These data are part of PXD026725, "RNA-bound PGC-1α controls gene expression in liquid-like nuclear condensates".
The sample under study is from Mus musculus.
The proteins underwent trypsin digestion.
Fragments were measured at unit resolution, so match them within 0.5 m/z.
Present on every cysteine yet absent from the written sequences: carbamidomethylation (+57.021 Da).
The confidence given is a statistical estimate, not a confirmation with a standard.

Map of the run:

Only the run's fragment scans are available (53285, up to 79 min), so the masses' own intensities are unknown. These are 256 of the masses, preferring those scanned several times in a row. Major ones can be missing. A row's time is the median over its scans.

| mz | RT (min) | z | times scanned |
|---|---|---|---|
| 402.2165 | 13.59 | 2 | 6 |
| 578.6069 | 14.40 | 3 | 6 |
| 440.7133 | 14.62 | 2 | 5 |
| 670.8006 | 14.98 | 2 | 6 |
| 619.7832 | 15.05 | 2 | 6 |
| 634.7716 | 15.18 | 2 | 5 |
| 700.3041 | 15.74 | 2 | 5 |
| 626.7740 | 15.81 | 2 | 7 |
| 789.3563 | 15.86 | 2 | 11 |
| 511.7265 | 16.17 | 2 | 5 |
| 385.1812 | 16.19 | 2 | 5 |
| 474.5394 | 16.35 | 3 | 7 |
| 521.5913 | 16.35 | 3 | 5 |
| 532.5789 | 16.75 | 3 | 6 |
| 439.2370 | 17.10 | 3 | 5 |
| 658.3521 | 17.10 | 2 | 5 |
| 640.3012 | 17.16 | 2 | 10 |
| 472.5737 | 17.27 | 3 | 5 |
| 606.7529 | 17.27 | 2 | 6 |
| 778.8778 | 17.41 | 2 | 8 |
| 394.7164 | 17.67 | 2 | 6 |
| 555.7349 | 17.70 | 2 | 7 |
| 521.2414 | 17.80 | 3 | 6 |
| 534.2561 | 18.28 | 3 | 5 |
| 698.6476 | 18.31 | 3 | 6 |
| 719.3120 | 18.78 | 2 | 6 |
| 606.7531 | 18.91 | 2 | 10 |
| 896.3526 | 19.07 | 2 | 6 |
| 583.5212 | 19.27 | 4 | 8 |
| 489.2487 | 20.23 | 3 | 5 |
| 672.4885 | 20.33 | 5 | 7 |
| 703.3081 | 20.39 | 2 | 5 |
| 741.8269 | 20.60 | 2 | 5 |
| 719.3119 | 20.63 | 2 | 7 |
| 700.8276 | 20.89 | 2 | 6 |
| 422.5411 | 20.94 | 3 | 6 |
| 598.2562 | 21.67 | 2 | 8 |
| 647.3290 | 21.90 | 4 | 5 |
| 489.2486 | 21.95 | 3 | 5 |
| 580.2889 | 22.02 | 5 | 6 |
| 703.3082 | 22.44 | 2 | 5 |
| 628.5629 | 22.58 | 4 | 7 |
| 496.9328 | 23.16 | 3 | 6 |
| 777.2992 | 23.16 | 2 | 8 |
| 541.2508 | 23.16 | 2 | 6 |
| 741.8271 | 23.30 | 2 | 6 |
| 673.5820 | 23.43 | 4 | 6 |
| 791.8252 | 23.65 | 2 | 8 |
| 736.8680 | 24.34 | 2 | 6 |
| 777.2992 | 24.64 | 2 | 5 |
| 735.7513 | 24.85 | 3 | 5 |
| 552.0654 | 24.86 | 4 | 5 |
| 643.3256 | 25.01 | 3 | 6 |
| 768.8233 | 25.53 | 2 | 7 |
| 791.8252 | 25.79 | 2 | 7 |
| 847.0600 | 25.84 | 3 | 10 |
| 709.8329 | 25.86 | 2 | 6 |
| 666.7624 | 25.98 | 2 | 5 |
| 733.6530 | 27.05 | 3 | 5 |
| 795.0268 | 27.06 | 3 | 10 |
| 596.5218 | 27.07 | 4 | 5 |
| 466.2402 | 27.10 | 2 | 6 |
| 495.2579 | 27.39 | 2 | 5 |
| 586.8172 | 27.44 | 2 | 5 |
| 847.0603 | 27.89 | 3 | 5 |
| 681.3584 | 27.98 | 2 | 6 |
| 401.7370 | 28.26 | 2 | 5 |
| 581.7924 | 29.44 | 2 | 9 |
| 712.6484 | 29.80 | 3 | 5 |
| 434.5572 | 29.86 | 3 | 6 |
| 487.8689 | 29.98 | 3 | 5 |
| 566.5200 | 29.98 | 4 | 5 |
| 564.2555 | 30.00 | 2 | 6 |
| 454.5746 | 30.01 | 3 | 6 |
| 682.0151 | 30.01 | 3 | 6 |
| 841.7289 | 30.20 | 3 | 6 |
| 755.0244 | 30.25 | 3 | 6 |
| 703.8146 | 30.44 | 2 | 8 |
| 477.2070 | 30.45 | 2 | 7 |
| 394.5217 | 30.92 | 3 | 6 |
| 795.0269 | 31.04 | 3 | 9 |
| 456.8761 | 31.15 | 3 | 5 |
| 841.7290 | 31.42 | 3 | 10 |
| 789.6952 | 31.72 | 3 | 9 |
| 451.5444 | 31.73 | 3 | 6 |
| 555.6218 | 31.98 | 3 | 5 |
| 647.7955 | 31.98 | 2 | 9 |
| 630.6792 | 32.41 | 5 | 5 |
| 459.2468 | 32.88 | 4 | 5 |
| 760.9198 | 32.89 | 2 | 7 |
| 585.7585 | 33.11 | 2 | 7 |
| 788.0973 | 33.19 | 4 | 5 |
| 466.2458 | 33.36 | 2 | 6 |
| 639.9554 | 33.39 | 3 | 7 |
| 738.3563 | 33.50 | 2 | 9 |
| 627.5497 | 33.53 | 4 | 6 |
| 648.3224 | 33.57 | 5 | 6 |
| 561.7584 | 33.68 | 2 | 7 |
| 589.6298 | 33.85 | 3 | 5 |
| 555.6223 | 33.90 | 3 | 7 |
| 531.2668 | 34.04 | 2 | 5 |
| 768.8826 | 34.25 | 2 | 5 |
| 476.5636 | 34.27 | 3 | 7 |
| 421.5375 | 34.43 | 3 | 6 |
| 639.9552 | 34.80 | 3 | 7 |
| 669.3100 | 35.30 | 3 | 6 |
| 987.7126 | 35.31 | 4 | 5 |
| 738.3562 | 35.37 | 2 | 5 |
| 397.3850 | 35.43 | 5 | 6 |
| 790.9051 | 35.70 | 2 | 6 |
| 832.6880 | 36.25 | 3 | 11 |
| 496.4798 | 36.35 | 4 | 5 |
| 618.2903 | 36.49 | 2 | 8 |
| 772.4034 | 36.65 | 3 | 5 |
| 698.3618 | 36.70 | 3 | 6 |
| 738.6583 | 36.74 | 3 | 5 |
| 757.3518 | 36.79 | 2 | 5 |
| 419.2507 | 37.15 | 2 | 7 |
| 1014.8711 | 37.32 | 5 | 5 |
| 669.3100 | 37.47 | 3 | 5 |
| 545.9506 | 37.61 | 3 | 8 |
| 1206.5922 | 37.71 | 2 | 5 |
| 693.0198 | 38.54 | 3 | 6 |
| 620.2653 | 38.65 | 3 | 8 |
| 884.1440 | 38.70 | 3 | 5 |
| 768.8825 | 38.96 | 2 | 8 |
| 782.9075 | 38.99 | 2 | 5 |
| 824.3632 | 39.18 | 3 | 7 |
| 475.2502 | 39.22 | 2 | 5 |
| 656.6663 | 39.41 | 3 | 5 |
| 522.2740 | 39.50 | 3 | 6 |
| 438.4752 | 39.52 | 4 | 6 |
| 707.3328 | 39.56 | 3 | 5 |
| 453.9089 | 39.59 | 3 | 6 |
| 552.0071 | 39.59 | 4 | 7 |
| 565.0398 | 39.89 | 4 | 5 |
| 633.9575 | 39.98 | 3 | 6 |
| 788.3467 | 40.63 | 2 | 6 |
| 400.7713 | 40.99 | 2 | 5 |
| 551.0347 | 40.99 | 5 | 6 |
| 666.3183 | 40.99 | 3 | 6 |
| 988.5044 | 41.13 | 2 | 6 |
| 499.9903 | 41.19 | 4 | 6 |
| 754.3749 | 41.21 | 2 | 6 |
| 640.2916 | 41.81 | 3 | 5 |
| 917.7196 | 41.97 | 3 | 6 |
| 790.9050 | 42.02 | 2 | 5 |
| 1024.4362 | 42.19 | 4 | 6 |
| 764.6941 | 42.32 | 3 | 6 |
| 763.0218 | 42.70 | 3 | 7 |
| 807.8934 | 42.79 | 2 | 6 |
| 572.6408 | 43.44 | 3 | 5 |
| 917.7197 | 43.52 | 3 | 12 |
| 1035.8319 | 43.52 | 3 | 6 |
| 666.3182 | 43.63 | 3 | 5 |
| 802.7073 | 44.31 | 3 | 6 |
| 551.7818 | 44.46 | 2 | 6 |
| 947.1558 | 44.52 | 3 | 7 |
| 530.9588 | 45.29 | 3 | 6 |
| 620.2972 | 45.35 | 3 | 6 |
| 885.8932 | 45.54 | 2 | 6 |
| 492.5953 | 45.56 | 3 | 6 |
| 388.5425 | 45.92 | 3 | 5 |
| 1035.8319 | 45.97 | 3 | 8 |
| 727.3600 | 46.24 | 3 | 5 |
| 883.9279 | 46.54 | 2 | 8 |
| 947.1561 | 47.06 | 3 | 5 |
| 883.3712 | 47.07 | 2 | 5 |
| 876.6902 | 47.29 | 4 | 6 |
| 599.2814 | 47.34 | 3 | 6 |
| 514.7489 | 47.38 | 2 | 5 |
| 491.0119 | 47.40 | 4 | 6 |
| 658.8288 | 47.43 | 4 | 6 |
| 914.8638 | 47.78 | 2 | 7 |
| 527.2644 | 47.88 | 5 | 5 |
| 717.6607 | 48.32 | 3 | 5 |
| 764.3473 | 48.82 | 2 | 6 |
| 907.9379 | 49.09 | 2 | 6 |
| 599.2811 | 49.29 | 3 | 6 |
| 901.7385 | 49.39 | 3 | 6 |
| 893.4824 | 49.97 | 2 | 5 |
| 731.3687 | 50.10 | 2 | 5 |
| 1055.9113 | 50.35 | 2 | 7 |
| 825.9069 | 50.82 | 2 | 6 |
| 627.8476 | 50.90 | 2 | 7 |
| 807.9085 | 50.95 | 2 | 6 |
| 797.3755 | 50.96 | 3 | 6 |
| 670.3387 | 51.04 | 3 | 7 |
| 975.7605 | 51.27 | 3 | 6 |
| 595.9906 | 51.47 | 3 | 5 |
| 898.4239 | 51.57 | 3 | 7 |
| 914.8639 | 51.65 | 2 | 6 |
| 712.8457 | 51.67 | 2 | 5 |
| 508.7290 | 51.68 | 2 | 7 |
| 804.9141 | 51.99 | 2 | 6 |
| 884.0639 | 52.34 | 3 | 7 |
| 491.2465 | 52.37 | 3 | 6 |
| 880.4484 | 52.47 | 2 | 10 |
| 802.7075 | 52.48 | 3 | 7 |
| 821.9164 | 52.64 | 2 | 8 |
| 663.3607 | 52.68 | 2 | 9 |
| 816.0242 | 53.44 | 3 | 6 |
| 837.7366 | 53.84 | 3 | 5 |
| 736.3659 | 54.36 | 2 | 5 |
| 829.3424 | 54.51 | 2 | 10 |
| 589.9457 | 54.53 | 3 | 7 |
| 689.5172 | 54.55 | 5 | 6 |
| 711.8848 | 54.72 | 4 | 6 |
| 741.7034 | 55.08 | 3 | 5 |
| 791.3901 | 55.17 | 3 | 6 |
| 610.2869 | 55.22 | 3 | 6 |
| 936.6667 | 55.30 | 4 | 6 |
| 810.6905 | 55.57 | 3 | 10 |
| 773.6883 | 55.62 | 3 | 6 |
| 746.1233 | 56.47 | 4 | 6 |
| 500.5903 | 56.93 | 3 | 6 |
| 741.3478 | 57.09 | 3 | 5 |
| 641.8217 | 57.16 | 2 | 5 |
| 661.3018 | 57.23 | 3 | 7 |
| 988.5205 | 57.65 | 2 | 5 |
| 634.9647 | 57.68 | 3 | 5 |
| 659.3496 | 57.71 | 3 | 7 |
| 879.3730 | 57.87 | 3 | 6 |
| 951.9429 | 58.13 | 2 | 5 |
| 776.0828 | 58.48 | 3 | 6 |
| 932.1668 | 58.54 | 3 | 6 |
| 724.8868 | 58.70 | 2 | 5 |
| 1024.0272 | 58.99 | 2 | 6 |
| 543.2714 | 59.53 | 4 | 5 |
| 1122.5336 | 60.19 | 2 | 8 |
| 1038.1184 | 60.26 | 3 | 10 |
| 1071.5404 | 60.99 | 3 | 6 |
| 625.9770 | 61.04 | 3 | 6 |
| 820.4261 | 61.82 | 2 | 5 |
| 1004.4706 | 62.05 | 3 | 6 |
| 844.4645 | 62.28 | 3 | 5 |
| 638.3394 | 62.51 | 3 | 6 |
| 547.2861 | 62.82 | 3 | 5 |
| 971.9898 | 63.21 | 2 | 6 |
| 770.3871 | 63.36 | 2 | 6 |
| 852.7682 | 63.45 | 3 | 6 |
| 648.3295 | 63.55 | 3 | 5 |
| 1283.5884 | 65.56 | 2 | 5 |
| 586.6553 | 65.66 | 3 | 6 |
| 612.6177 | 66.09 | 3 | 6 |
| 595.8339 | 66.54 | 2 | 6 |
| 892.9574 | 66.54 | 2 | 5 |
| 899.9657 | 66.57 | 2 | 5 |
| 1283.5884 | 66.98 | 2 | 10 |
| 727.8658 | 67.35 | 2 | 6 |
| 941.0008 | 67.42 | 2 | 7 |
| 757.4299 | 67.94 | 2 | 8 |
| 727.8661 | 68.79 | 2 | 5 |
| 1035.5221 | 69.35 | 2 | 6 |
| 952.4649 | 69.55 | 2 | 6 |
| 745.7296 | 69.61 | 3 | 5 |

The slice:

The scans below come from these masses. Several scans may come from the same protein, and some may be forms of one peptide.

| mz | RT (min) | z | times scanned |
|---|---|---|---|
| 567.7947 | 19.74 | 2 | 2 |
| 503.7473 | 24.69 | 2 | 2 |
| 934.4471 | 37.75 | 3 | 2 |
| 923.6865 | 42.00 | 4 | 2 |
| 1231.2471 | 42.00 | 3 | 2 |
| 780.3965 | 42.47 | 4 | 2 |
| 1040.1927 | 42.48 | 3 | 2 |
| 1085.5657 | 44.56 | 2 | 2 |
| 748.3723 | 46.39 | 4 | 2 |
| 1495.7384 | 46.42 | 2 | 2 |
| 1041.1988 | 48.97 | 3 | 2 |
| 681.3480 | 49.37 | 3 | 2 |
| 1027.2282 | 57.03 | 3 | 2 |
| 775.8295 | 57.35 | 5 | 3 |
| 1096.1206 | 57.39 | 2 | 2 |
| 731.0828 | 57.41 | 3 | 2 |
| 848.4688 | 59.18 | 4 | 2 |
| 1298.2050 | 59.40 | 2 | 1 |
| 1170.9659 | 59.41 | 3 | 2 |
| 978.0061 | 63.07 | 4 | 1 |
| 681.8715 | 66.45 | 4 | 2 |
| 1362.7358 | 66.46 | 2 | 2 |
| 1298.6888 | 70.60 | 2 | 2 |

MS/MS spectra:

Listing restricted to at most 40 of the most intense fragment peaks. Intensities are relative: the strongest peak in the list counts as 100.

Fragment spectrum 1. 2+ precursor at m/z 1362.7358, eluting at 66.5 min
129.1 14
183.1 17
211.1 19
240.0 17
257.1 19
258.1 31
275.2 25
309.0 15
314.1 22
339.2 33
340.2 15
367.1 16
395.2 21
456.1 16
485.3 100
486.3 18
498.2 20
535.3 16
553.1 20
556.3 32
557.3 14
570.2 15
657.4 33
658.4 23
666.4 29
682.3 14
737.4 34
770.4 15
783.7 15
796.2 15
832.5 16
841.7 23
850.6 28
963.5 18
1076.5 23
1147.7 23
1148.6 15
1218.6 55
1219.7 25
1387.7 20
Ions assigned: {"275.2": "y2+ +QK", "485.3": "y4+ +PI", "556.3": "y5+ +A", "657.4": "y6+ +T", "770.4": "y7+ +I", "832.5": "b8+", "963.5": "b9+ +M", "1076.5": "b10+ +L", "1147.7": "b11+ +A", "1218.6": "b12+ +A", "850.6": "b17++", "129.1": "y1-H2O+", "257.1": "y2-H2O+", "258.1": "y2-NH3+", "367.1": "b4-NH3+", "486.3": "y4+ iso1", "557.3": "y5+ iso1", "1148.6": "b11+ iso1", "1219.7": "b12+ iso1"}
Best candidate: KGPTAFTEMLAAPAPESALAITAPIQK (confidence 99%)

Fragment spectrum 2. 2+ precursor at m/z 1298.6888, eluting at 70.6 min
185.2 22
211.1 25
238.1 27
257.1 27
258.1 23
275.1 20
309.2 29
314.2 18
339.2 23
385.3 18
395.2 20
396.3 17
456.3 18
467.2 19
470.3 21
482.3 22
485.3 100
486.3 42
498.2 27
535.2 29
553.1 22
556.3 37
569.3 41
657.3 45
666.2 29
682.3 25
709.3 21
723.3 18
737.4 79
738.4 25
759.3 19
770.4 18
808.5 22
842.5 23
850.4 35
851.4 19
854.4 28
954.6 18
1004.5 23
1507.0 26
Against scan 1, this peptide measures about 128.09 Da lighter. The peaks in common include that scan's y2+, y4+, y5+, y6+ and y7+.
Ions assigned: {"275.1": "y2+ +QK", "485.3": "y4+ +PI", "556.3": "y5+ +A", "657.3": "y6+ +T", "770.4": "y7+ +I", "954.6": "y9+ +LA", "1507.0": "y15+", "257.1": "y2-H2O+", "467.2": "y4-H2O+", "238.1": "b3-H2O+", "309.2": "b4-H2O+", "456.3": "b5-H2O+", "486.3": "y4+ iso1"}
Best candidate: GPTAFTEMLAAPAPESALAITAPIQK (confidence 90%)

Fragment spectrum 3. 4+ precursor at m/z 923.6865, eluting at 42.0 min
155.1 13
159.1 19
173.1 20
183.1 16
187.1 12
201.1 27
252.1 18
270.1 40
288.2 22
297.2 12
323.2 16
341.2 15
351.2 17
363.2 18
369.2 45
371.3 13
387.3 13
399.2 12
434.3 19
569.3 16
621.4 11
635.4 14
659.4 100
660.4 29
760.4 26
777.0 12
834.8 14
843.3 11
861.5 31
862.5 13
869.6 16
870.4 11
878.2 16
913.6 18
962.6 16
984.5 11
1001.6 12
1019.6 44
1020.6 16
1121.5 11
Ions assigned: {"363.2": "y3+ +SEK", "434.3": "y4+ +A", "659.4": "y6+ +PQ", "760.4": "y7+ +T", "861.5": "y8+ +T", "1019.6": "y10+ +GT", "201.1": "b2+ +EA", "288.2": "b3+ +S", "387.3": "b4+ +V", "1001.6": "y10-H2O+", "183.1": "b2-H2O+", "270.1": "b3-H2O+", "369.2": "b4-H2O+", "569.3": "b6-H2O+", "173.1": "a2+", "962.6": "y9+ or y19++", "660.4": "y6+ iso1", "862.5": "y8+ iso1", "1020.6": "y10+ iso1"}
Best candidate: EASVLSPTATSSGKDSHISPVSDACSTGTTTPQASEK (confidence 90%)

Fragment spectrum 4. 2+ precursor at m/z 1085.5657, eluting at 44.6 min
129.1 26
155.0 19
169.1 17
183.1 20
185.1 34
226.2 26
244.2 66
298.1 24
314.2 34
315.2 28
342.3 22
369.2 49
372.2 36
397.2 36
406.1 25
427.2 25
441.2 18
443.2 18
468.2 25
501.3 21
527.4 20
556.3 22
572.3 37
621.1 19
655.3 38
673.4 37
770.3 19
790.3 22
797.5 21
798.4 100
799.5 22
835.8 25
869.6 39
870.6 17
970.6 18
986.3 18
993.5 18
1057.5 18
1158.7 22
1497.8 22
Ions assigned: {"244.2": "y2+ +PK", "315.2": "y3+ +A", "372.2": "y4+ +G", "501.3": "y5+ +E", "798.4": "y8+ +PSL", "869.6": "y9+ +A", "970.6": "y10+ +T", "1057.5": "y11+ +S", "1158.7": "y12+ +T", "1497.8": "y15+ +PIE", "986.3": "y20++", "342.3": "b4+", "443.2": "b5+ +T", "572.3": "b6+ +E", "673.4": "b7+ +T", "770.3": "b8+ +P", "835.8": "b17++", "129.1": "y1-H2O+", "226.2": "y2-H2O+", "183.1": "b2-NH3+", "655.3": "b7-H2O+", "314.2": "a4+", "799.5": "y8+ iso1", "870.6": "y9+ iso1"}
Best candidate: KAAATETPIETSTAPSLEGAPK (confidence 99%)

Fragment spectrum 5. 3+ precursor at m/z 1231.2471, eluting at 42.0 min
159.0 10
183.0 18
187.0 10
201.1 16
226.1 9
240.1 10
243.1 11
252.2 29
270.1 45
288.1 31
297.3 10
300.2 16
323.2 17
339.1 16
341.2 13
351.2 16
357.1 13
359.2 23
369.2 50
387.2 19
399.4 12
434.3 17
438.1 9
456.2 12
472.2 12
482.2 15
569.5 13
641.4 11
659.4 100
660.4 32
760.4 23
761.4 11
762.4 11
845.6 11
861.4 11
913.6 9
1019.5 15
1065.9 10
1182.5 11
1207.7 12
Same neutral mass as scan 3, at another charge and at about the same time. The peaks in common include that scan's b2+, b3+, b4+, y4+, y6+, y7+, y8+ and y10+.
Ions assigned: {"434.3": "y4+", "659.4": "y6+ +PQ", "760.4": "y7+ +T", "861.4": "y8+ +T", "1019.5": "y10+ +GT", "1207.7": "y12+ +ST", "201.1": "b2+ +EA", "288.1": "b3+ +S", "387.2": "b4+ +V", "641.4": "y6-H2O+", "183.0": "b2-H2O+", "270.1": "b3-H2O+", "369.2": "b4-H2O+", "359.2": "a4+", "660.4": "y6+ iso1", "761.4": "y7+ iso1"}
Best candidate: EASVLSPTATSSGKDSHISPVSDACSTGTTTPQASEK (confidence 90%)

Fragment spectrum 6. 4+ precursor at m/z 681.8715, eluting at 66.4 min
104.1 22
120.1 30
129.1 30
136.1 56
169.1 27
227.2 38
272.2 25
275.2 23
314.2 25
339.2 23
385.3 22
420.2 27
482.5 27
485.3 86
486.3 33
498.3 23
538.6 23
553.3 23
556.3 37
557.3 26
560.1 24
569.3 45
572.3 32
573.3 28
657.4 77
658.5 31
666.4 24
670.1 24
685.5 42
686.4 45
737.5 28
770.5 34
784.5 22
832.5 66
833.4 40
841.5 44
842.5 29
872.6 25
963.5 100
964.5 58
The same neutral mass as scan 1, in a different charge state and at about the same time. The peaks in common include scan 1's b8+, b9+, y2+, y4+, y5+, y6+ and y7+.
Ions assigned: {"275.2": "y2+ +QK", "485.3": "y4+ +PI", "556.3": "y5+ +A", "657.4": "y6+ +T", "770.5": "y7+ +I", "841.5": "y8+ +A", "670.1": "y13++", "832.5": "b8+", "963.5": "b9+ +M", "482.5": "b9++", "129.1": "y1-H2O+", "872.6": "y18-H2O++", "169.1": "b2-NH3+", "686.4": "b7-NH3+", "104.1": "immonium M", "120.1": "immonium F", "486.3": "y4+ iso1", "833.4": "b8+ iso1", "842.5": "y8+ iso1", "964.5": "b9+ iso1"}
Best candidate: KGPTAFTEMLAAPAPESALAITAPIQK (confidence 90%)

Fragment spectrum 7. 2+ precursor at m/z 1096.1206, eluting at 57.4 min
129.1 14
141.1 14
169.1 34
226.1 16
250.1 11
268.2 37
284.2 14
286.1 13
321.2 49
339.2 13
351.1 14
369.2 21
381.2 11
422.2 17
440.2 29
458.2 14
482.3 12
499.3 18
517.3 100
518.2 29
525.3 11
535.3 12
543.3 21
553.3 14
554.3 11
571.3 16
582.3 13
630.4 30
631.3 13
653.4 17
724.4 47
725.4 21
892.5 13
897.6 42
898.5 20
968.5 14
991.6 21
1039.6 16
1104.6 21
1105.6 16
Ions assigned: {"321.2": "y3+ +SSK", "517.3": "y5+ +PV", "630.4": "y6+ +L", "897.6": "y9+ +PAV", "968.5": "y10+ +A", "169.1": "b2+ +AP", "458.2": "b5+ +STT", "571.3": "b6+ +I", "129.1": "y1-H2O+", "499.3": "y5-H2O+", "339.2": "b4-H2O+", "440.2": "b5-H2O+", "553.3": "b6-H2O+", "141.1": "a2+", "543.3": "a6+", "1039.6": "b10+ or y11+", "518.2": "y5+ iso1", "631.3": "y6+ iso1", "898.5": "y9+ iso1"}
Best candidate: APSTTIPKENLAAPAVLPVSSK (confidence 90%)

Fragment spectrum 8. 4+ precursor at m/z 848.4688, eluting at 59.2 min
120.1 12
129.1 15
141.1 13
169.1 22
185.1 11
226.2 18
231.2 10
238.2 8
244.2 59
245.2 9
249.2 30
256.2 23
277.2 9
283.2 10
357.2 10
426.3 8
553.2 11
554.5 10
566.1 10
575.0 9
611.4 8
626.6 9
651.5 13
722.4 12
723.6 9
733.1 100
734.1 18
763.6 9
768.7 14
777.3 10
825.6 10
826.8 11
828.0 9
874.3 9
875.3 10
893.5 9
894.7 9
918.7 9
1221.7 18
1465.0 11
Ions assigned: {"244.2": "y2+ +PK", "357.2": "y3+ +I", "1465.0": "y14+", "733.1": "y14++", "768.7": "y15++ +A", "918.7": "y18++ +AQT", "277.2": "b2+ +EF", "129.1": "y1-H2O+", "226.2": "y2-H2O+", "611.4": "b6-H2O+", "249.2": "a2+", "120.1": "immonium F"}
Best candidate: EFPASPSIKPVTTSLAQTAPPSLQKAPSTTIPK (confidence 60%)

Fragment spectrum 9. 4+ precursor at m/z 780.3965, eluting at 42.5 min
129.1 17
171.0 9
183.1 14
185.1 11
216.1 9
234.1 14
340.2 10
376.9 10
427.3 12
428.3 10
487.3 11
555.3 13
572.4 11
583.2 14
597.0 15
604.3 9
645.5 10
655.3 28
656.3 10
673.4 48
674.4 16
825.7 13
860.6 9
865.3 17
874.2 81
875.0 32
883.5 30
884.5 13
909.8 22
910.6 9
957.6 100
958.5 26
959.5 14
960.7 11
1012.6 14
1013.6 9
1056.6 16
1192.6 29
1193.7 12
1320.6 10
Relative to scan 4, the neutral mass is about 948.44 Da heavier. Recurring here: that scan's b6+ and b7+. Shifted by that mass: scan 4's y2+ to 1192.6 (y11+ here), y4+ to 1320.6 (y13+ here).
Ions assigned: {"234.1": "y2+ +SK", "1192.6": "y11+", "597.0": "y11++", "1320.6": "y13+ +GA", "825.7": "y16++ +SLE", "874.2": "y17++ +P", "583.2": "y17+++", "909.8": "y18++ +A", "572.4": "b6+", "673.4": "b7+ +T", "883.5": "b9+ +PI", "129.1": "y1-H2O+", "216.1": "y2-H2O+", "183.1": "b2-NH3+", "555.3": "b6-NH3+", "655.3": "b7-H2O+", "1012.6": "b10+ or b21++", "674.4": "b7+ iso1", "884.5": "b9+ iso1", "1193.7": "y11+ iso1"}
Best candidate: KAAATETPIETSTAPSLEGAPKETSETSVSK (confidence 90%)

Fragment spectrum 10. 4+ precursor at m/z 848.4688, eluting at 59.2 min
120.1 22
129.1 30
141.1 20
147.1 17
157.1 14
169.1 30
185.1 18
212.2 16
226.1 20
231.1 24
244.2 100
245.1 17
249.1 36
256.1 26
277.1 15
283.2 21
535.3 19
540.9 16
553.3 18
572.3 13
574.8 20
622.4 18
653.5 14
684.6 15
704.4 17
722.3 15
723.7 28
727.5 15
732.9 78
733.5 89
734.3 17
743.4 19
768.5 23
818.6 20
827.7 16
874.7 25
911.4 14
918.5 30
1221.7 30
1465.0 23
Ions assigned: {"147.1": "y1+ +K", "244.2": "y2+ +P", "743.4": "y7+", "684.6": "y13++", "1465.0": "y14+ +P", "732.9": "y14++", "768.5": "y15++ +A", "918.5": "y18++ +AQT", "277.1": "b2+ +EF", "722.3": "b14++", "129.1": "y1-H2O+", "226.1": "y2-H2O+", "249.1": "a2+", "120.1": "immonium F"}
Best candidate: EFPASPSIKPVTTSLAQTAPPSLQKAPSTTIPK (confidence 90%)

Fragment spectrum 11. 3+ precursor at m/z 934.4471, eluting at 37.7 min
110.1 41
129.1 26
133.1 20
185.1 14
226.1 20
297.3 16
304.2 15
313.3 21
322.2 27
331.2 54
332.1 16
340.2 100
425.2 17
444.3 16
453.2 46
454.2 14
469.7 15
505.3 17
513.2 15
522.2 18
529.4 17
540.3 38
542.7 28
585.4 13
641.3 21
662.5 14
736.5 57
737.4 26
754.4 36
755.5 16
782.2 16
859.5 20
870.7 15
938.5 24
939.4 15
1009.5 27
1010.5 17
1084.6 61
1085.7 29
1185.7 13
Ions assigned: {"331.2": "y3+ +PSK", "444.3": "y4+ +L", "859.5": "y8+", "1084.6": "y10+ +PQ", "1185.7": "y11+ +T", "340.2": "b3+ +DSH", "453.2": "b4+ +I", "540.3": "b5+ +S", "736.5": "b7+ +PV", "938.5": "b9+ +SD", "469.7": "b9++", "1009.5": "b10+ +A", "505.3": "b10++", "585.4": "b11++ +C", "129.1": "y1-H2O+", "313.3": "y3-H2O+", "185.1": "b2-H2O+", "322.2": "b3-H2O+", "522.2": "b5-H2O+", "110.1": "immonium H", "454.2": "b4+ iso1", "737.4": "b7+ iso1", "939.4": "b9+ iso1", "1010.5": "b10+ iso1", "1085.7": "y10+ iso1"}
Best candidate: DSHISPVSDACSTGTTTPQASEKLPSK (confidence 90%)

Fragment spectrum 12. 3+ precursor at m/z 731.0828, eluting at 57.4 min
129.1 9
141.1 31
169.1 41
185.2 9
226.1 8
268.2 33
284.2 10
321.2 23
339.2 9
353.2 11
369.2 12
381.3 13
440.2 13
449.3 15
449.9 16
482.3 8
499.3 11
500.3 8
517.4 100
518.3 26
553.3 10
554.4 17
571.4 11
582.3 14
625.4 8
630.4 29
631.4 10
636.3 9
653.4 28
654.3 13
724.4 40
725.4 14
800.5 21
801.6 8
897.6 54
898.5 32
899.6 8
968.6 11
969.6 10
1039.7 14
Same neutral mass as scan 7, in a different charge state and at about the same time. Shared peaks include scan 7's b2+, b6+, y3+, y5+, y6+, y9+ and y10+.
Ions assigned: {"321.2": "y3+ +SSK", "517.4": "y5+ +PV", "630.4": "y6+ +L", "800.5": "y8+ +AV", "897.6": "y9+ +P", "449.3": "y9++", "968.6": "y10+ +A", "1039.7": "y11+ +A", "169.1": "b2+ +AP", "571.4": "b6+", "129.1": "y1-H2O+", "499.3": "y5-H2O+", "339.2": "b4-H2O+", "440.2": "b5-H2O+", "553.3": "b6-H2O+", "141.1": "a2+", "518.3": "y5+ iso1", "631.4": "y6+ iso1", "801.6": "y8+ iso1", "898.5": "y9+ iso1"}
Best candidate: APSTTIPKENLAAPAVLPVSSK (confidence 90%)

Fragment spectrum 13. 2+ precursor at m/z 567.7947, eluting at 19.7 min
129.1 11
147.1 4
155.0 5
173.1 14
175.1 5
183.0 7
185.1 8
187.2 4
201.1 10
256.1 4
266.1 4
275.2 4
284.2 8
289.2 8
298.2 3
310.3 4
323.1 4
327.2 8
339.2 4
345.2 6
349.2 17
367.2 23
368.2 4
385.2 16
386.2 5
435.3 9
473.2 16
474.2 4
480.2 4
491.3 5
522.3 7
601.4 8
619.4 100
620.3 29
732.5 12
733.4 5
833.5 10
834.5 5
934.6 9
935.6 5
Ions assigned: {"147.1": "y1+ +K", "275.2": "y2+ +K", "435.3": "y3+ +C", "522.3": "y4+ +S", "619.4": "y5+ +P", "310.3": "y5++", "732.5": "y6+ +I", "367.2": "y6++", "833.5": "y7+ +T", "934.6": "y8+ +T", "201.1": "b2+ +EA", "129.1": "y1-H2O+", "601.4": "y5-H2O+", "183.0": "b2-H2O+", "284.2": "b3-H2O+", "385.2": "b4-H2O+", "173.1": "a2+", "620.3": "y5+ iso1", "733.4": "y6+ iso1", "834.5": "y7+ iso1", "935.6": "y8+ iso1"}
Best candidate: EATTIPSCKK (confidence 99%)

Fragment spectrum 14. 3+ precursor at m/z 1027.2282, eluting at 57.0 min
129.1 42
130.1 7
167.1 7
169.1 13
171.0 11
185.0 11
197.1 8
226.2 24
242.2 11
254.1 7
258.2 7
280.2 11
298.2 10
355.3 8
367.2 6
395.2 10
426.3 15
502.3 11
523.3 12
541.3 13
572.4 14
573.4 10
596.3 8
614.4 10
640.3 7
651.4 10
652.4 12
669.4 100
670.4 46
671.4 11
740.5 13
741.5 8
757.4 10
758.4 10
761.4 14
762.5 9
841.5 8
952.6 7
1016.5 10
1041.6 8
Ions assigned: {"572.4": "y5+", "669.4": "y6+ +P", "740.5": "y7+ +A", "841.5": "y8+ +T", "614.4": "b6+", "761.4": "b7+ +F", "1016.5": "b10+ +PAS", "129.1": "y1-H2O+", "258.2": "y2-NH3+", "651.4": "y6-H2O+", "652.4": "y6-NH3+", "952.6": "y9-NH3+", "171.0": "b2-H2O+", "242.2": "b3-H2O+", "596.3": "b6-H2O+", "670.4": "y6+ iso1"}
Best candidate: TSAPKEFPASPSIKPVTTSLAQTAPPSLQK (confidence 90%)

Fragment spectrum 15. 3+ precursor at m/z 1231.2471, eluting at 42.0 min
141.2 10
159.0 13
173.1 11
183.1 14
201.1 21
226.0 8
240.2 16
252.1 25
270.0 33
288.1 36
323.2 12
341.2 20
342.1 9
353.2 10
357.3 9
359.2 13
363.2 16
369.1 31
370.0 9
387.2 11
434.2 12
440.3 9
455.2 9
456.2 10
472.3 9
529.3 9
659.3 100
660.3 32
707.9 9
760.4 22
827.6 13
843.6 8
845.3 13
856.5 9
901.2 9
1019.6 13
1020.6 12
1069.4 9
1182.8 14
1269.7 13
Same precursor as scan 5 and at about the same time. Recurring here: that scan's b2+, b3+, b4+, y4+, y6+, y7+ and y10+.
Ions assigned: {"363.2": "y3+ +SEK", "434.2": "y4+ +A", "659.3": "y6+ +PQ", "760.4": "y7+ +T", "1019.6": "y10+ +GTT", "201.1": "b2+ +EA", "288.1": "b3+ +S", "387.2": "b4+ +V", "856.5": "b9+", "183.1": "b2-H2O+", "270.0": "b3-H2O+", "369.1": "b4-H2O+", "173.1": "a2+", "359.2": "a4+", "472.3": "a5+", "370.0": "b4-H2O+ iso1", "660.3": "y6+ iso1"}
Best candidate: EASVLSPTATSSGKDSHISPVSDACSTGTTTPQASEK (confidence 90%)

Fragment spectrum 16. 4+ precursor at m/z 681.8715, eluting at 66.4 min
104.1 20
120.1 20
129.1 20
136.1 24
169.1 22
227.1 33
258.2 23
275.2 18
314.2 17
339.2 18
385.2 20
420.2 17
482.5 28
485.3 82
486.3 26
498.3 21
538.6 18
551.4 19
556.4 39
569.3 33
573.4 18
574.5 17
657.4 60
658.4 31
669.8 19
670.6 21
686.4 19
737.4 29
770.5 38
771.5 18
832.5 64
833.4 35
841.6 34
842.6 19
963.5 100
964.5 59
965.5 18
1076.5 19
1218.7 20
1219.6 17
Same precursor as scan 6 and at about the same time. Shared peaks include scan 6's b9++, y2+, y4+, y5+, y6+, y7+, y8+ and y13++.
Ions assigned: {"275.2": "y2+ +QK", "485.3": "y4+ +PI", "556.4": "y5+ +A", "657.4": "y6+ +T", "770.5": "y7+ +I", "841.6": "y8+ +A", "669.8": "y13++", "832.5": "b8+", "963.5": "b9+ +M", "482.5": "b9++", "1076.5": "b10+ +L", "1218.7": "b12+ +AA", "129.1": "y1-H2O+", "258.2": "y2-NH3+", "169.1": "b2-NH3+", "686.4": "b7-NH3+", "104.1": "immonium M", "120.1": "immonium F", "486.3": "y4+ iso1", "771.5": "y7+ iso1", "833.4": "b8+ iso1", "842.6": "y8+ iso1", "964.5": "b9+ iso1", "1219.6": "b12+ iso1"}
Best candidate: KGPTAFTEMLAAPAPESALAITAPIQK (confidence 99%)

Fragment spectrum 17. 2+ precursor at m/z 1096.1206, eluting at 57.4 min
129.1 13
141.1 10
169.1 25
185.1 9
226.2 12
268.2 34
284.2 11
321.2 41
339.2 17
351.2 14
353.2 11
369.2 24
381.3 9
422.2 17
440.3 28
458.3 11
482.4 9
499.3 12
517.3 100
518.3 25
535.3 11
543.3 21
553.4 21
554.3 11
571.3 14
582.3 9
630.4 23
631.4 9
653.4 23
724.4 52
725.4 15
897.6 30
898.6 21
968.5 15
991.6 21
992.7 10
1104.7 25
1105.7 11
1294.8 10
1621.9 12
Same precursor as scan 7 and at about the same time. Recurring here: scan 7's b2+, b5+, b6+, y3+, y5+, y6+, y9+ and y10+.
Ions assigned: {"321.2": "y3+ +SSK", "517.3": "y5+ +PV", "630.4": "y6+ +L", "897.6": "y9+ +PAV", "968.5": "y10+ +A", "169.1": "b2+ +AP", "458.3": "b5+ +STT", "571.3": "b6+ +I", "1294.8": "b13+", "129.1": "y1-H2O+", "499.3": "y5-H2O+", "339.2": "b4-H2O+", "440.3": "b5-H2O+", "553.4": "b6-H2O+", "141.1": "a2+", "543.3": "a6+", "518.3": "y5+ iso1", "631.4": "y6+ iso1", "898.6": "y9+ iso1"}
Best candidate: APSTTIPKENLAAPAVLPVSSK (confidence 90%)

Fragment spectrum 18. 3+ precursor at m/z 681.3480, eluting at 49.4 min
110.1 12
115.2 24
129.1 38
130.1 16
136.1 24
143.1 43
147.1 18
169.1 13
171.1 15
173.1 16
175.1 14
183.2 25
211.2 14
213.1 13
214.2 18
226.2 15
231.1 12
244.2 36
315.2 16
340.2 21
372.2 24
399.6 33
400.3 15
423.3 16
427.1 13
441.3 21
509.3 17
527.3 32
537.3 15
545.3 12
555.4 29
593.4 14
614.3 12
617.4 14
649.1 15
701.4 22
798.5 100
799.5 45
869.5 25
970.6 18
Compared with scan 4, this peptide measures about 128.09 Da lighter. Shared peaks include that scan's y2+, y4+, y8+, y9+ and y10+. Shifted by that mass: scan 4's b4+ to 214.2 (b3+ here), b7+ to 545.3 (b6+ here).
Ions assigned: {"147.1": "y1+ +K", "244.2": "y2+ +P", "372.2": "y4+ +GA", "614.3": "y6+ +LE", "701.4": "y7+ +S", "798.5": "y8+ +P", "399.6": "y8++", "869.5": "y9+ +A", "970.6": "y10+ +T", "143.1": "b2+ +AA", "214.2": "b3+ +A", "545.3": "b6+ +TET", "129.1": "y1-H2O+", "226.2": "y2-H2O+", "527.3": "b6-H2O+", "115.2": "a2+", "315.2": "b4+ or y3+", "799.5": "y8+ iso1"}
Best candidate: AAATETPIETSTAPSLEGAPK (confidence 99%)

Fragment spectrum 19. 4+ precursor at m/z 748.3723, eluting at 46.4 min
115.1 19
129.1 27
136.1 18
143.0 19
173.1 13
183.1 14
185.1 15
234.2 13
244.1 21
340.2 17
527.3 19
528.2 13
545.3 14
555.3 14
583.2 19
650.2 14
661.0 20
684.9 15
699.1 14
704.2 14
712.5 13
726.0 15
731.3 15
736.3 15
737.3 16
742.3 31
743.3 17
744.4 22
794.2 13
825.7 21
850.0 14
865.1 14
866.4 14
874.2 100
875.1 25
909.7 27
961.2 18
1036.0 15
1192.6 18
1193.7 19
Compared with scan 9, the neutral mass is about 128.10 Da lighter. Shared peaks include scan 9's y2+, y11+, y16++, y17++, y17+++ and y18++. Moved by the same mass: that scan's b7+ to 545.3 (b6+ here).
Ions assigned: {"234.2": "y2+ +SK", "650.2": "y6+", "737.3": "y7+ +S", "1192.6": "y11+", "661.0": "y13++ +GA", "825.7": "y16++ +SLE", "874.2": "y17++ +P", "583.2": "y17+++", "909.7": "y18++ +A", "850.0": "y25+++", "143.0": "b2+ +AA", "545.3": "b6+", "129.1": "y1-H2O+", "527.3": "b6-H2O+", "866.4": "b9-H2O+", "115.1": "a2+"}
Best candidate: AAATETPIETSTAPSLEGAPKETSETSVSK (confidence 90%)

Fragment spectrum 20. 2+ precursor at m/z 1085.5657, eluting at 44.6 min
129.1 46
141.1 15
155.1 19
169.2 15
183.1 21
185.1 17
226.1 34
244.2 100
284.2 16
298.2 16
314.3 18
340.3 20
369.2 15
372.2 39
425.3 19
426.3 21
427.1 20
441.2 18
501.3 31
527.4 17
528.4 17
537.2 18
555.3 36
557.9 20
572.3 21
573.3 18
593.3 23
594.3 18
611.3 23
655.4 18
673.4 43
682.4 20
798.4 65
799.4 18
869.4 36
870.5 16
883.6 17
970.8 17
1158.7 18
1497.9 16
The same precursor as scan 4 and at about the same time. The peaks in common include scan 4's b7+, y2+, y4+, y5+, y8+, y9+, y12+ and y15+.
Ions assigned: {"244.2": "y2+ +PK", "372.2": "y4+ +GA", "501.3": "y5+ +E", "798.4": "y8+ +PSL", "869.4": "y9+ +A", "1158.7": "y12+ +TST", "1497.9": "y15+ +PIE", "572.3": "b6+", "673.4": "b7+ +T", "883.6": "b9+ +PI", "129.1": "y1-H2O+", "226.1": "y2-H2O+", "298.2": "y3-NH3+", "183.1": "b2-NH3+", "425.3": "b5-H2O+", "426.3": "b5-NH3+", "555.3": "b6-NH3+", "655.4": "b7-H2O+", "314.3": "a4+", "799.4": "y8+ iso1", "870.5": "y9+ iso1"}
Best candidate: KAAATETPIETSTAPSLEGAPK (confidence 90%)

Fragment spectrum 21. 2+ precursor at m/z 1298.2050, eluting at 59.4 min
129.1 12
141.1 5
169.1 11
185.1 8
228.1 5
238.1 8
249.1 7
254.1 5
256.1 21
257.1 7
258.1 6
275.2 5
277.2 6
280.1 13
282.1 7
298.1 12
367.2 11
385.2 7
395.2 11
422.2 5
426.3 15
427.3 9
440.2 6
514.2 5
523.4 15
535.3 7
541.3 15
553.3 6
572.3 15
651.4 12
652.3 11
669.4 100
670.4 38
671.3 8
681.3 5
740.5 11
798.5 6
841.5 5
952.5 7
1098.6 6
Compared with scan 14, this peptide measures about 484.27 Da lighter. Recurring here: that scan's y5+, y6+, y7+ and y8+. Shifted by that mass: scan 14's b7+ to 277.2 (b2+ here).
Ions assigned: {"275.2": "y2+ +QK", "572.3": "y5+ +PSL", "669.4": "y6+ +P", "740.5": "y7+ +A", "841.5": "y8+ +T", "277.2": "b2+ +EF", "129.1": "y1-H2O+", "651.4": "y6-H2O+", "952.5": "y9-NH3+", "514.2": "b5-H2O+", "249.1": "a2+", "670.4": "y6+ iso1"}
Best candidate: EFPASPSIKPVTTSLAQTAPPSLQK (confidence 90%)

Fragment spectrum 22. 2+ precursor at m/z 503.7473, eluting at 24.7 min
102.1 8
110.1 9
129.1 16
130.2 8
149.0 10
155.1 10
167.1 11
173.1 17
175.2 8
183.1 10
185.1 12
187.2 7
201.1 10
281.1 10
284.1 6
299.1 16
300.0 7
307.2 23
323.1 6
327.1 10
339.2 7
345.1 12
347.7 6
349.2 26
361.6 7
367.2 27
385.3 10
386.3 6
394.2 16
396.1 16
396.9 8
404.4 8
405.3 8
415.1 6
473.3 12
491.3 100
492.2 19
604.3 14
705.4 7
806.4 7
Relative to scan 13, this peptide measures about 128.09 Da lighter. The peaks in common include that scan's b2+. Moved by the same mass: scan 13's y3+ to 307.2 (y2+ here), y4+ to 394.2 (y3+ here), y5+ to 491.3 (y4+ here), y6+ to 604.3 (y5+ here), y7+ to 705.4 (y6+ here).
Ions assigned: {"307.2": "y2+ +CK", "394.2": "y3+ +S", "491.3": "y4+ +P", "604.3": "y5+ +I", "705.4": "y6+ +T", "806.4": "y7+ +T", "201.1": "b2+ +EA", "129.1": "y1-H2O+", "473.3": "y4-H2O+", "183.1": "b2-H2O+", "284.1": "b3-H2O+", "102.1": "a1+", "173.1": "a2+", "492.2": "y4+ iso1"}
Best candidate: EATTIPSCK (confidence 99%)

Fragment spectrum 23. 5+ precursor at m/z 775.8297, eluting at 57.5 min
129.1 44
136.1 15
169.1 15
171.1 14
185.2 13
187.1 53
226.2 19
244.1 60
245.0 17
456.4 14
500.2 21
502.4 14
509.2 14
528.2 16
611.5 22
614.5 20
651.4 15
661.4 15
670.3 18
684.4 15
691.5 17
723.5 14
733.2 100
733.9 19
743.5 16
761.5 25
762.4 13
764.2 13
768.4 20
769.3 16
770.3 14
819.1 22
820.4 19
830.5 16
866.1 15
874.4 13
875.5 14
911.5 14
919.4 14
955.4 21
Relative to scan 10, this peptide measures about 484.27 Da heavier. The peaks in common include scan 10's y2+, y7+ and y14++. Moved by the same mass: that scan's b2+ to 761.5 (b7+ here).
Ions assigned: {"244.1": "y2+ +PK", "743.5": "y7+", "733.2": "y14++", "819.1": "y16++ +TA", "614.5": "b6+", "761.5": "b7+ +F", "129.1": "y1-H2O+", "226.2": "y2-H2O+", "171.1": "b2-H2O+", "830.5": "a8+", "762.4": "b7+ iso1"}
Best candidate: TSAPKEFPASPSIKPVTTSLAQTAPPSLQKAPSTTIPK (confidence 90%)

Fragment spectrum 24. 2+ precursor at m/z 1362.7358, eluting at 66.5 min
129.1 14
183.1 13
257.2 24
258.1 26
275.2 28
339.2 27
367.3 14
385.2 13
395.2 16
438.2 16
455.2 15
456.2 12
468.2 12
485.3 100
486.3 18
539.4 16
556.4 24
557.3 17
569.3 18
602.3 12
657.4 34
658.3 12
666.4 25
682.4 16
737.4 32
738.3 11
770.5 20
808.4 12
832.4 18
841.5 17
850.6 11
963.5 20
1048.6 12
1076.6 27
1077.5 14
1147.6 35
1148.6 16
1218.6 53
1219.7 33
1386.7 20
Same precursor as scan 1 and at about the same time. The peaks in common include that scan's b11+, b12+, b17++, y2+, y4+, y5+, y6+ and y7+.
Ions assigned: {"275.2": "y2+ +QK", "485.3": "y4+ +PI", "556.4": "y5+ +A", "657.4": "y6+ +T", "770.5": "y7+ +I", "841.5": "y8+ +A", "455.2": "b5+", "602.3": "b6+ +F", "832.4": "b8+ +TE", "963.5": "b9+ +M", "1076.6": "b10+ +L", "1147.6": "b11+ +A", "1218.6": "b12+ +A", "1386.7": "b14+ +PA", "850.6": "b17++ +PES", "129.1": "y1-H2O+", "257.2": "y2-H2O+", "258.1": "y2-NH3+", "539.4": "y5-NH3+", "367.3": "b4-NH3+", "438.2": "b5-NH3+", "1048.6": "a10+", "486.3": "y4+ iso1", "658.3": "y6+ iso1", "1077.5": "b10+ iso1", "1148.6": "b11+ iso1", "1219.7": "b12+ iso1"}
Best candidate: KGPTAFTEMLAAPAPESALAITAPIQK (confidence 99%)

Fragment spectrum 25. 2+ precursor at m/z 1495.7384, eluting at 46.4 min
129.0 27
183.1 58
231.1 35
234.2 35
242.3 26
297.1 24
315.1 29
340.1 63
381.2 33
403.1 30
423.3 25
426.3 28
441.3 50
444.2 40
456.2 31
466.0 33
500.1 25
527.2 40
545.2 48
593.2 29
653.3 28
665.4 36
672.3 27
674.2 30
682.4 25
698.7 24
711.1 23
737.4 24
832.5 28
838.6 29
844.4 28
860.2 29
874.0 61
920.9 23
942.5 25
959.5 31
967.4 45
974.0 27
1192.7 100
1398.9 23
The same neutral mass as scan 19, in a different charge state and at about the same time. Recurring here: scan 19's b6+, y2+, y11+ and y17++.
Ions assigned: {"234.2": "y2+ +SK", "838.6": "y8+", "967.4": "y9+ +E", "1192.7": "y11+ +PK", "874.0": "y17++", "315.1": "b4+", "444.2": "b5+ +E", "545.2": "b6+ +T", "129.0": "y1-H2O+", "297.1": "b4-H2O+", "426.3": "b5-H2O+", "527.2": "b6-H2O+", "737.4": "y7+ or b8-H2O+"}
Best candidate: AAATETPIETSTAPSLEGAPKETSETSVSK (confidence 90%)

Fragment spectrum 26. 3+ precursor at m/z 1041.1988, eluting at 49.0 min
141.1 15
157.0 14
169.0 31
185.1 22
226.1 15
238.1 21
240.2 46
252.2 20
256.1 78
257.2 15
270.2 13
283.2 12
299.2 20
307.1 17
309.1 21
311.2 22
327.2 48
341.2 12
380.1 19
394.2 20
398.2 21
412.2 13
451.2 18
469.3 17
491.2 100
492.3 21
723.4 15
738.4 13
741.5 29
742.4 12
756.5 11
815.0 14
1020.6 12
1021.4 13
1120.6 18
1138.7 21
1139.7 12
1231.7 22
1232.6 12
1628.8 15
Compared with scan 22, the neutral mass is about 2115.09 Da heavier. Recurring here: that scan's y2+, y3+ and y4+.
Ions assigned: {"307.1": "y2+ +CK", "394.2": "y3+ +S", "491.2": "y4+ +P", "1231.7": "y11+", "1628.8": "y15+", "815.0": "y15++", "1020.6": "y20++", "1120.6": "y22++ +LS", "185.1": "b2+ +SP", "256.1": "b3+ +A", "327.2": "b4+ +A", "398.2": "b10++", "238.1": "b3-H2O+", "309.1": "b4-H2O+", "738.4": "b18-H2O++", "299.2": "a4+", "492.3": "y4+ iso1"}
Best candidate: SPAAPAAASASLSPATAAPQTAPKEATTIPSCK (confidence 90%)

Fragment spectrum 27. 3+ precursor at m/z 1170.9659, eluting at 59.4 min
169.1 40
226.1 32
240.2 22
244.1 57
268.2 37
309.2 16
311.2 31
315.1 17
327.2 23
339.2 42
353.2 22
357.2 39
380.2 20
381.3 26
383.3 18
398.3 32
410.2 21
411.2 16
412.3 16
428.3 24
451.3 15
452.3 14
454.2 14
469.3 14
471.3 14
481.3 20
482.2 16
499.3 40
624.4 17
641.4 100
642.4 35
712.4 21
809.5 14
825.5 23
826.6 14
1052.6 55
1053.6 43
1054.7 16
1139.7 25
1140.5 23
Ions assigned: {"315.1": "y3+ +APK", "641.4": "y6+ +PQT", "712.4": "y7+ +A", "1052.6": "y11+", "1139.7": "y12+ +S", "357.2": "b3+ +ENL", "428.3": "b4+ +A", "499.3": "b5+ +A", "398.3": "y4-H2O+", "624.4": "y6-NH3+", "339.2": "b3-H2O+", "410.2": "b4-H2O+", "481.3": "b5-H2O+", "471.3": "a5+", "226.1": "y2-H2O+ or b2-H2O+", "244.1": "b2+ or y2+", "642.4": "y6+ iso1", "1053.6": "y11+ iso1"}
Best candidate: ENLAAPAVLPVSSKSPAAPAAASASLSPATAAPQTAPK (confidence 60%)

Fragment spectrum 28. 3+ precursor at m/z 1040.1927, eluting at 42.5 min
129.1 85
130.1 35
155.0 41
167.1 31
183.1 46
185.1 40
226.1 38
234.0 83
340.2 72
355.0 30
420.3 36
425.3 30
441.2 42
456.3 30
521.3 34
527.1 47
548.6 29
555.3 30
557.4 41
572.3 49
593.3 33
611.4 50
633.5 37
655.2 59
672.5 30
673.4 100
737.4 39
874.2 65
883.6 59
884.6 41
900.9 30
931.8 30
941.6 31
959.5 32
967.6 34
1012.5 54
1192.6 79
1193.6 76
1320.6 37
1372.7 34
The same neutral mass as scan 9, in a different charge state and at about the same time. Recurring here: scan 9's b6+, b7+, b9+, y2+, y11+, y13+ and y17++.
Ions assigned: {"234.0": "y2+ +SK", "420.3": "y4+ +SV", "521.3": "y5+ +T", "737.4": "y7+ +SE", "967.6": "y9+ +ET", "1192.6": "y11+ +PK", "1320.6": "y13+ +GA", "874.2": "y17++", "572.3": "b6+", "673.4": "b7+ +T", "883.6": "b9+ +PI", "557.4": "b11++ +ET", "1372.7": "b14+ +STA", "129.1": "y1-H2O+", "183.1": "b2-NH3+", "555.3": "b6-NH3+", "548.6": "y10++ or b11-H2O++", "1012.5": "b10+ or b21++", "884.6": "b9+ iso1", "1193.6": "y11+ iso1"}
Best candidate: KAAATETPIETSTAPSLEGAPKETSETSVSK (confidence 99%)

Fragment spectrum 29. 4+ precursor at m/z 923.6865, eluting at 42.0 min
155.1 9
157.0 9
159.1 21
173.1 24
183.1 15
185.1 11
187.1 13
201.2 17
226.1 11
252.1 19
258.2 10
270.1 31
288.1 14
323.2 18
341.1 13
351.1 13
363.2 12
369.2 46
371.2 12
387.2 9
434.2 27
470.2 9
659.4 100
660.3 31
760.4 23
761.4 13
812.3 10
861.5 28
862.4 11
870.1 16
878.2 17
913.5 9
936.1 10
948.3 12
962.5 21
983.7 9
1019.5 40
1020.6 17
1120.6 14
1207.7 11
The same precursor as scan 3 and at about the same time. The peaks in common include that scan's b3+, b4+, y3+, y4+, y6+, y7+, y8+ and y10+.
Ions assigned: {"363.2": "y3+ +SEK", "434.2": "y4+ +A", "659.4": "y6+ +PQ", "760.4": "y7+ +T", "861.5": "y8+ +T", "962.5": "y9+ +T", "1019.5": "y10+ +G", "1120.6": "y11+ +T", "1207.7": "y12+ +S", "201.2": "b2+ +EA", "288.1": "b3+ +S", "387.2": "b4+ +V", "258.2": "y2-H2O+", "183.1": "b2-H2O+", "270.1": "b3-H2O+", "369.2": "b4-H2O+", "173.1": "a2+", "660.3": "y6+ iso1", "761.4": "y7+ iso1", "862.4": "y8+ iso1", "1020.6": "y10+ iso1"}
Best candidate: EASVLSPTATSSGKDSHISPVSDACSTGTTTPQASEK (confidence 90%)

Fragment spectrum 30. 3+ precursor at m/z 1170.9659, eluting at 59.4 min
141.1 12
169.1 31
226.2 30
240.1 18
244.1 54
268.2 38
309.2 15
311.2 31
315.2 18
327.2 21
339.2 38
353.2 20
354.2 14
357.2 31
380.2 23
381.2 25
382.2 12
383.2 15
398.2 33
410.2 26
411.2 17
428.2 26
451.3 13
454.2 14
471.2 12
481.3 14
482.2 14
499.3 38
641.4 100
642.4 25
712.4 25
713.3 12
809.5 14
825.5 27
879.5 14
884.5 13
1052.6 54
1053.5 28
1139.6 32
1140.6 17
Ions assigned: {"315.2": "y3+ +APK", "641.4": "y6+ +PQT", "712.4": "y7+ +A", "884.5": "y9+ +TA", "1052.6": "y11+ +PA", "1139.6": "y12+ +S", "357.2": "b3+ +ENL", "428.2": "b4+ +A", "499.3": "b5+ +A", "879.5": "b9+", "339.2": "b3-H2O+", "410.2": "b4-H2O+", "481.3": "b5-H2O+", "482.2": "b5-NH3+", "471.2": "a5+", "226.2": "y2-H2O+ or b2-H2O+", "244.1": "b2+ or y2+", "642.4": "y6+ iso1", "713.3": "y7+ iso1", "1053.5": "y11+ iso1", "1140.6": "y12+ iso1"}
Best candidate: ENLAAPAVLPVSSKSPAAPAAASASLSPATAAPQTAPK (confidence 90%)

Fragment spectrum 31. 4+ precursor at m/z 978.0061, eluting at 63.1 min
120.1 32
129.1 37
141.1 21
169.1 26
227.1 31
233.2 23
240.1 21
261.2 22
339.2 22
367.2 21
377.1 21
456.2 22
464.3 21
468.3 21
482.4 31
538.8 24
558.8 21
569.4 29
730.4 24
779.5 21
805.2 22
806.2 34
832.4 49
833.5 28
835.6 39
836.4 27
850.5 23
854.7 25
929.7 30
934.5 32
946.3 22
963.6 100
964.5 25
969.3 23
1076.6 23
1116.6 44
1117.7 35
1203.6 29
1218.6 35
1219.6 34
Relative to scan 1, the neutral mass is about 1184.54 Da heavier. Shared peaks include that scan's b8+, b9+, b10+, b12+ and b17++.
Ions assigned: {"1116.6": "y12+", "558.8": "y12++", "1203.6": "y13+ +S", "730.4": "y15++ +QK", "835.6": "y17++ +PI", "832.4": "b8+", "963.6": "b9+ +M", "482.4": "b9++", "1076.6": "b10+ +L", "538.8": "b10++", "1218.6": "b12+ +AA", "850.5": "b17++", "129.1": "y1-H2O+", "227.1": "y2-NH3+", "169.1": "b2-NH3+", "367.2": "b4-NH3+", "946.3": "b9-NH3+", "969.3": "b20-H2O++ or y20-H2O++", "120.1": "immonium F", "833.5": "b8+ iso1", "964.5": "b9+ iso1", "1117.7": "y12+ iso1"}
Best candidate: KGPTAFTEMLAAPAPESALAITAPIQKSPGANSNSASSPK (confidence 90%)

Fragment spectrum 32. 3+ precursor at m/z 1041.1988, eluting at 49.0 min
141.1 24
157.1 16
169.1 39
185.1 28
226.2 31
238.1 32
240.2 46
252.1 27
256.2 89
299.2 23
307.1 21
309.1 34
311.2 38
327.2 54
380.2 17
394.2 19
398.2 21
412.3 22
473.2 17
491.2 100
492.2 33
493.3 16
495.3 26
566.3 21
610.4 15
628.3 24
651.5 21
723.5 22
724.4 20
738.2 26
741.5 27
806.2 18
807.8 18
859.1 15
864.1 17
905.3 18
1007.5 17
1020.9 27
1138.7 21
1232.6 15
Same precursor as scan 26 and at about the same time. Recurring here: scan 26's b2+, b3+, b4+, b10++, y2+, y3+, y4+ and y20++.
Ions assigned: {"307.1": "y2+ +CK", "394.2": "y3+ +S", "491.2": "y4+ +P", "1020.9": "y20++", "185.1": "b2+ +SP", "256.2": "b3+ +A", "327.2": "b4+ +A", "495.3": "b6+ +PA", "566.3": "b7+ +A", "398.2": "b10++ +ASA", "473.2": "y4-H2O+", "238.1": "b3-H2O+", "309.1": "b4-H2O+", "1232.6": "b15-H2O+", "157.1": "a2+", "299.2": "a4+", "492.2": "y4+ iso1"}
Best candidate: SPAAPAAASASLSPATAAPQTAPKEATTIPSCK (confidence 90%)

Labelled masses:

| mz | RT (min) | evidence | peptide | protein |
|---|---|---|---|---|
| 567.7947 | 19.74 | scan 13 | EATTIPSCKK | Naca |
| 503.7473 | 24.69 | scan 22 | EATTIPSCK | Naca |
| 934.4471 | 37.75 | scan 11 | DSHISPVSDACSTGTTTPQASEKLPSK | Naca |
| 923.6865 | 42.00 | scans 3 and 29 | EASVLSPTATSSGKDSHISPVSDACSTGTTTPQASEK | Naca |
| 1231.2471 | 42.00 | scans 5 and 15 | EASVLSPTATSSGKDSHISPVSDACSTGTTTPQASEK | Naca |
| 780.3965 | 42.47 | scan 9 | KAAATETPIETSTAPSLEGAPKETSETSVSK | Naca |
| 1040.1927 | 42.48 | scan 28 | KAAATETPIETSTAPSLEGAPKETSETSVSK | Naca |
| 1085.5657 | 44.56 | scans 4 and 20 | KAAATETPIETSTAPSLEGAPK | Naca |
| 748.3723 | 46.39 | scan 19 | AAATETPIETSTAPSLEGAPKETSETSVSK | Naca |
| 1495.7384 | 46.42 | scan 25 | AAATETPIETSTAPSLEGAPKETSETSVSK | Naca |
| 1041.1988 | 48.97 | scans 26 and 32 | SPAAPAAASASLSPATAAPQTAPKEATTIPSCK | Naca |
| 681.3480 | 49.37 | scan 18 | AAATETPIETSTAPSLEGAPK | Naca |
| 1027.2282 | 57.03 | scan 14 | TSAPKEFPASPSIKPVTTSLAQTAPPSLQK | Naca |
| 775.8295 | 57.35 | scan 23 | TSAPKEFPASPSIKPVTTSLAQTAPPSLQKAPSTTIPK | Naca |
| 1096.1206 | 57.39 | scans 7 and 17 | APSTTIPKENLAAPAVLPVSSK | Naca |
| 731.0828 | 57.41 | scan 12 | APSTTIPKENLAAPAVLPVSSK | Naca |
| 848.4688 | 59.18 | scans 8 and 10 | EFPASPSIKPVTTSLAQTAPPSLQKAPSTTIPK | Naca |
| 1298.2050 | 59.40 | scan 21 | EFPASPSIKPVTTSLAQTAPPSLQK | Naca |
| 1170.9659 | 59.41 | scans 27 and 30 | ENLAAPAVLPVSSKSPAAPAAASASLSPATAAPQTAPK | Naca |
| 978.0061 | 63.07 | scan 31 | KGPTAFTEMLAAPAPESALAITAPIQKSPGANSNSASSPK | Naca |
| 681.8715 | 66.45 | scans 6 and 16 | KGPTAFTEMLAAPAPESALAITAPIQK | Naca |
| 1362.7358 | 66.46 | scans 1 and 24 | KGPTAFTEMLAAPAPESALAITAPIQK | Naca |
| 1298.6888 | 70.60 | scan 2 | GPTAFTEMLAAPAPESALAITAPIQK | Naca |

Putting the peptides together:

- Scans 1, 2, 3, 4, 5, 6, 7, 9, 10, 11, 12, 13, 14, 15, 16, 17, 18, 19, 20, 21, 22, 23, 24, 25, 26, 28, 29, 30, 31 and 32: 18 peptides of Nascent polypeptide-associated complex subunit alpha, muscle-specific form (Naca, P70670). These scans cover residues 1595-1710 and 1739-1819 of its 2187 residues. Scans 8 and 27 may belong here too.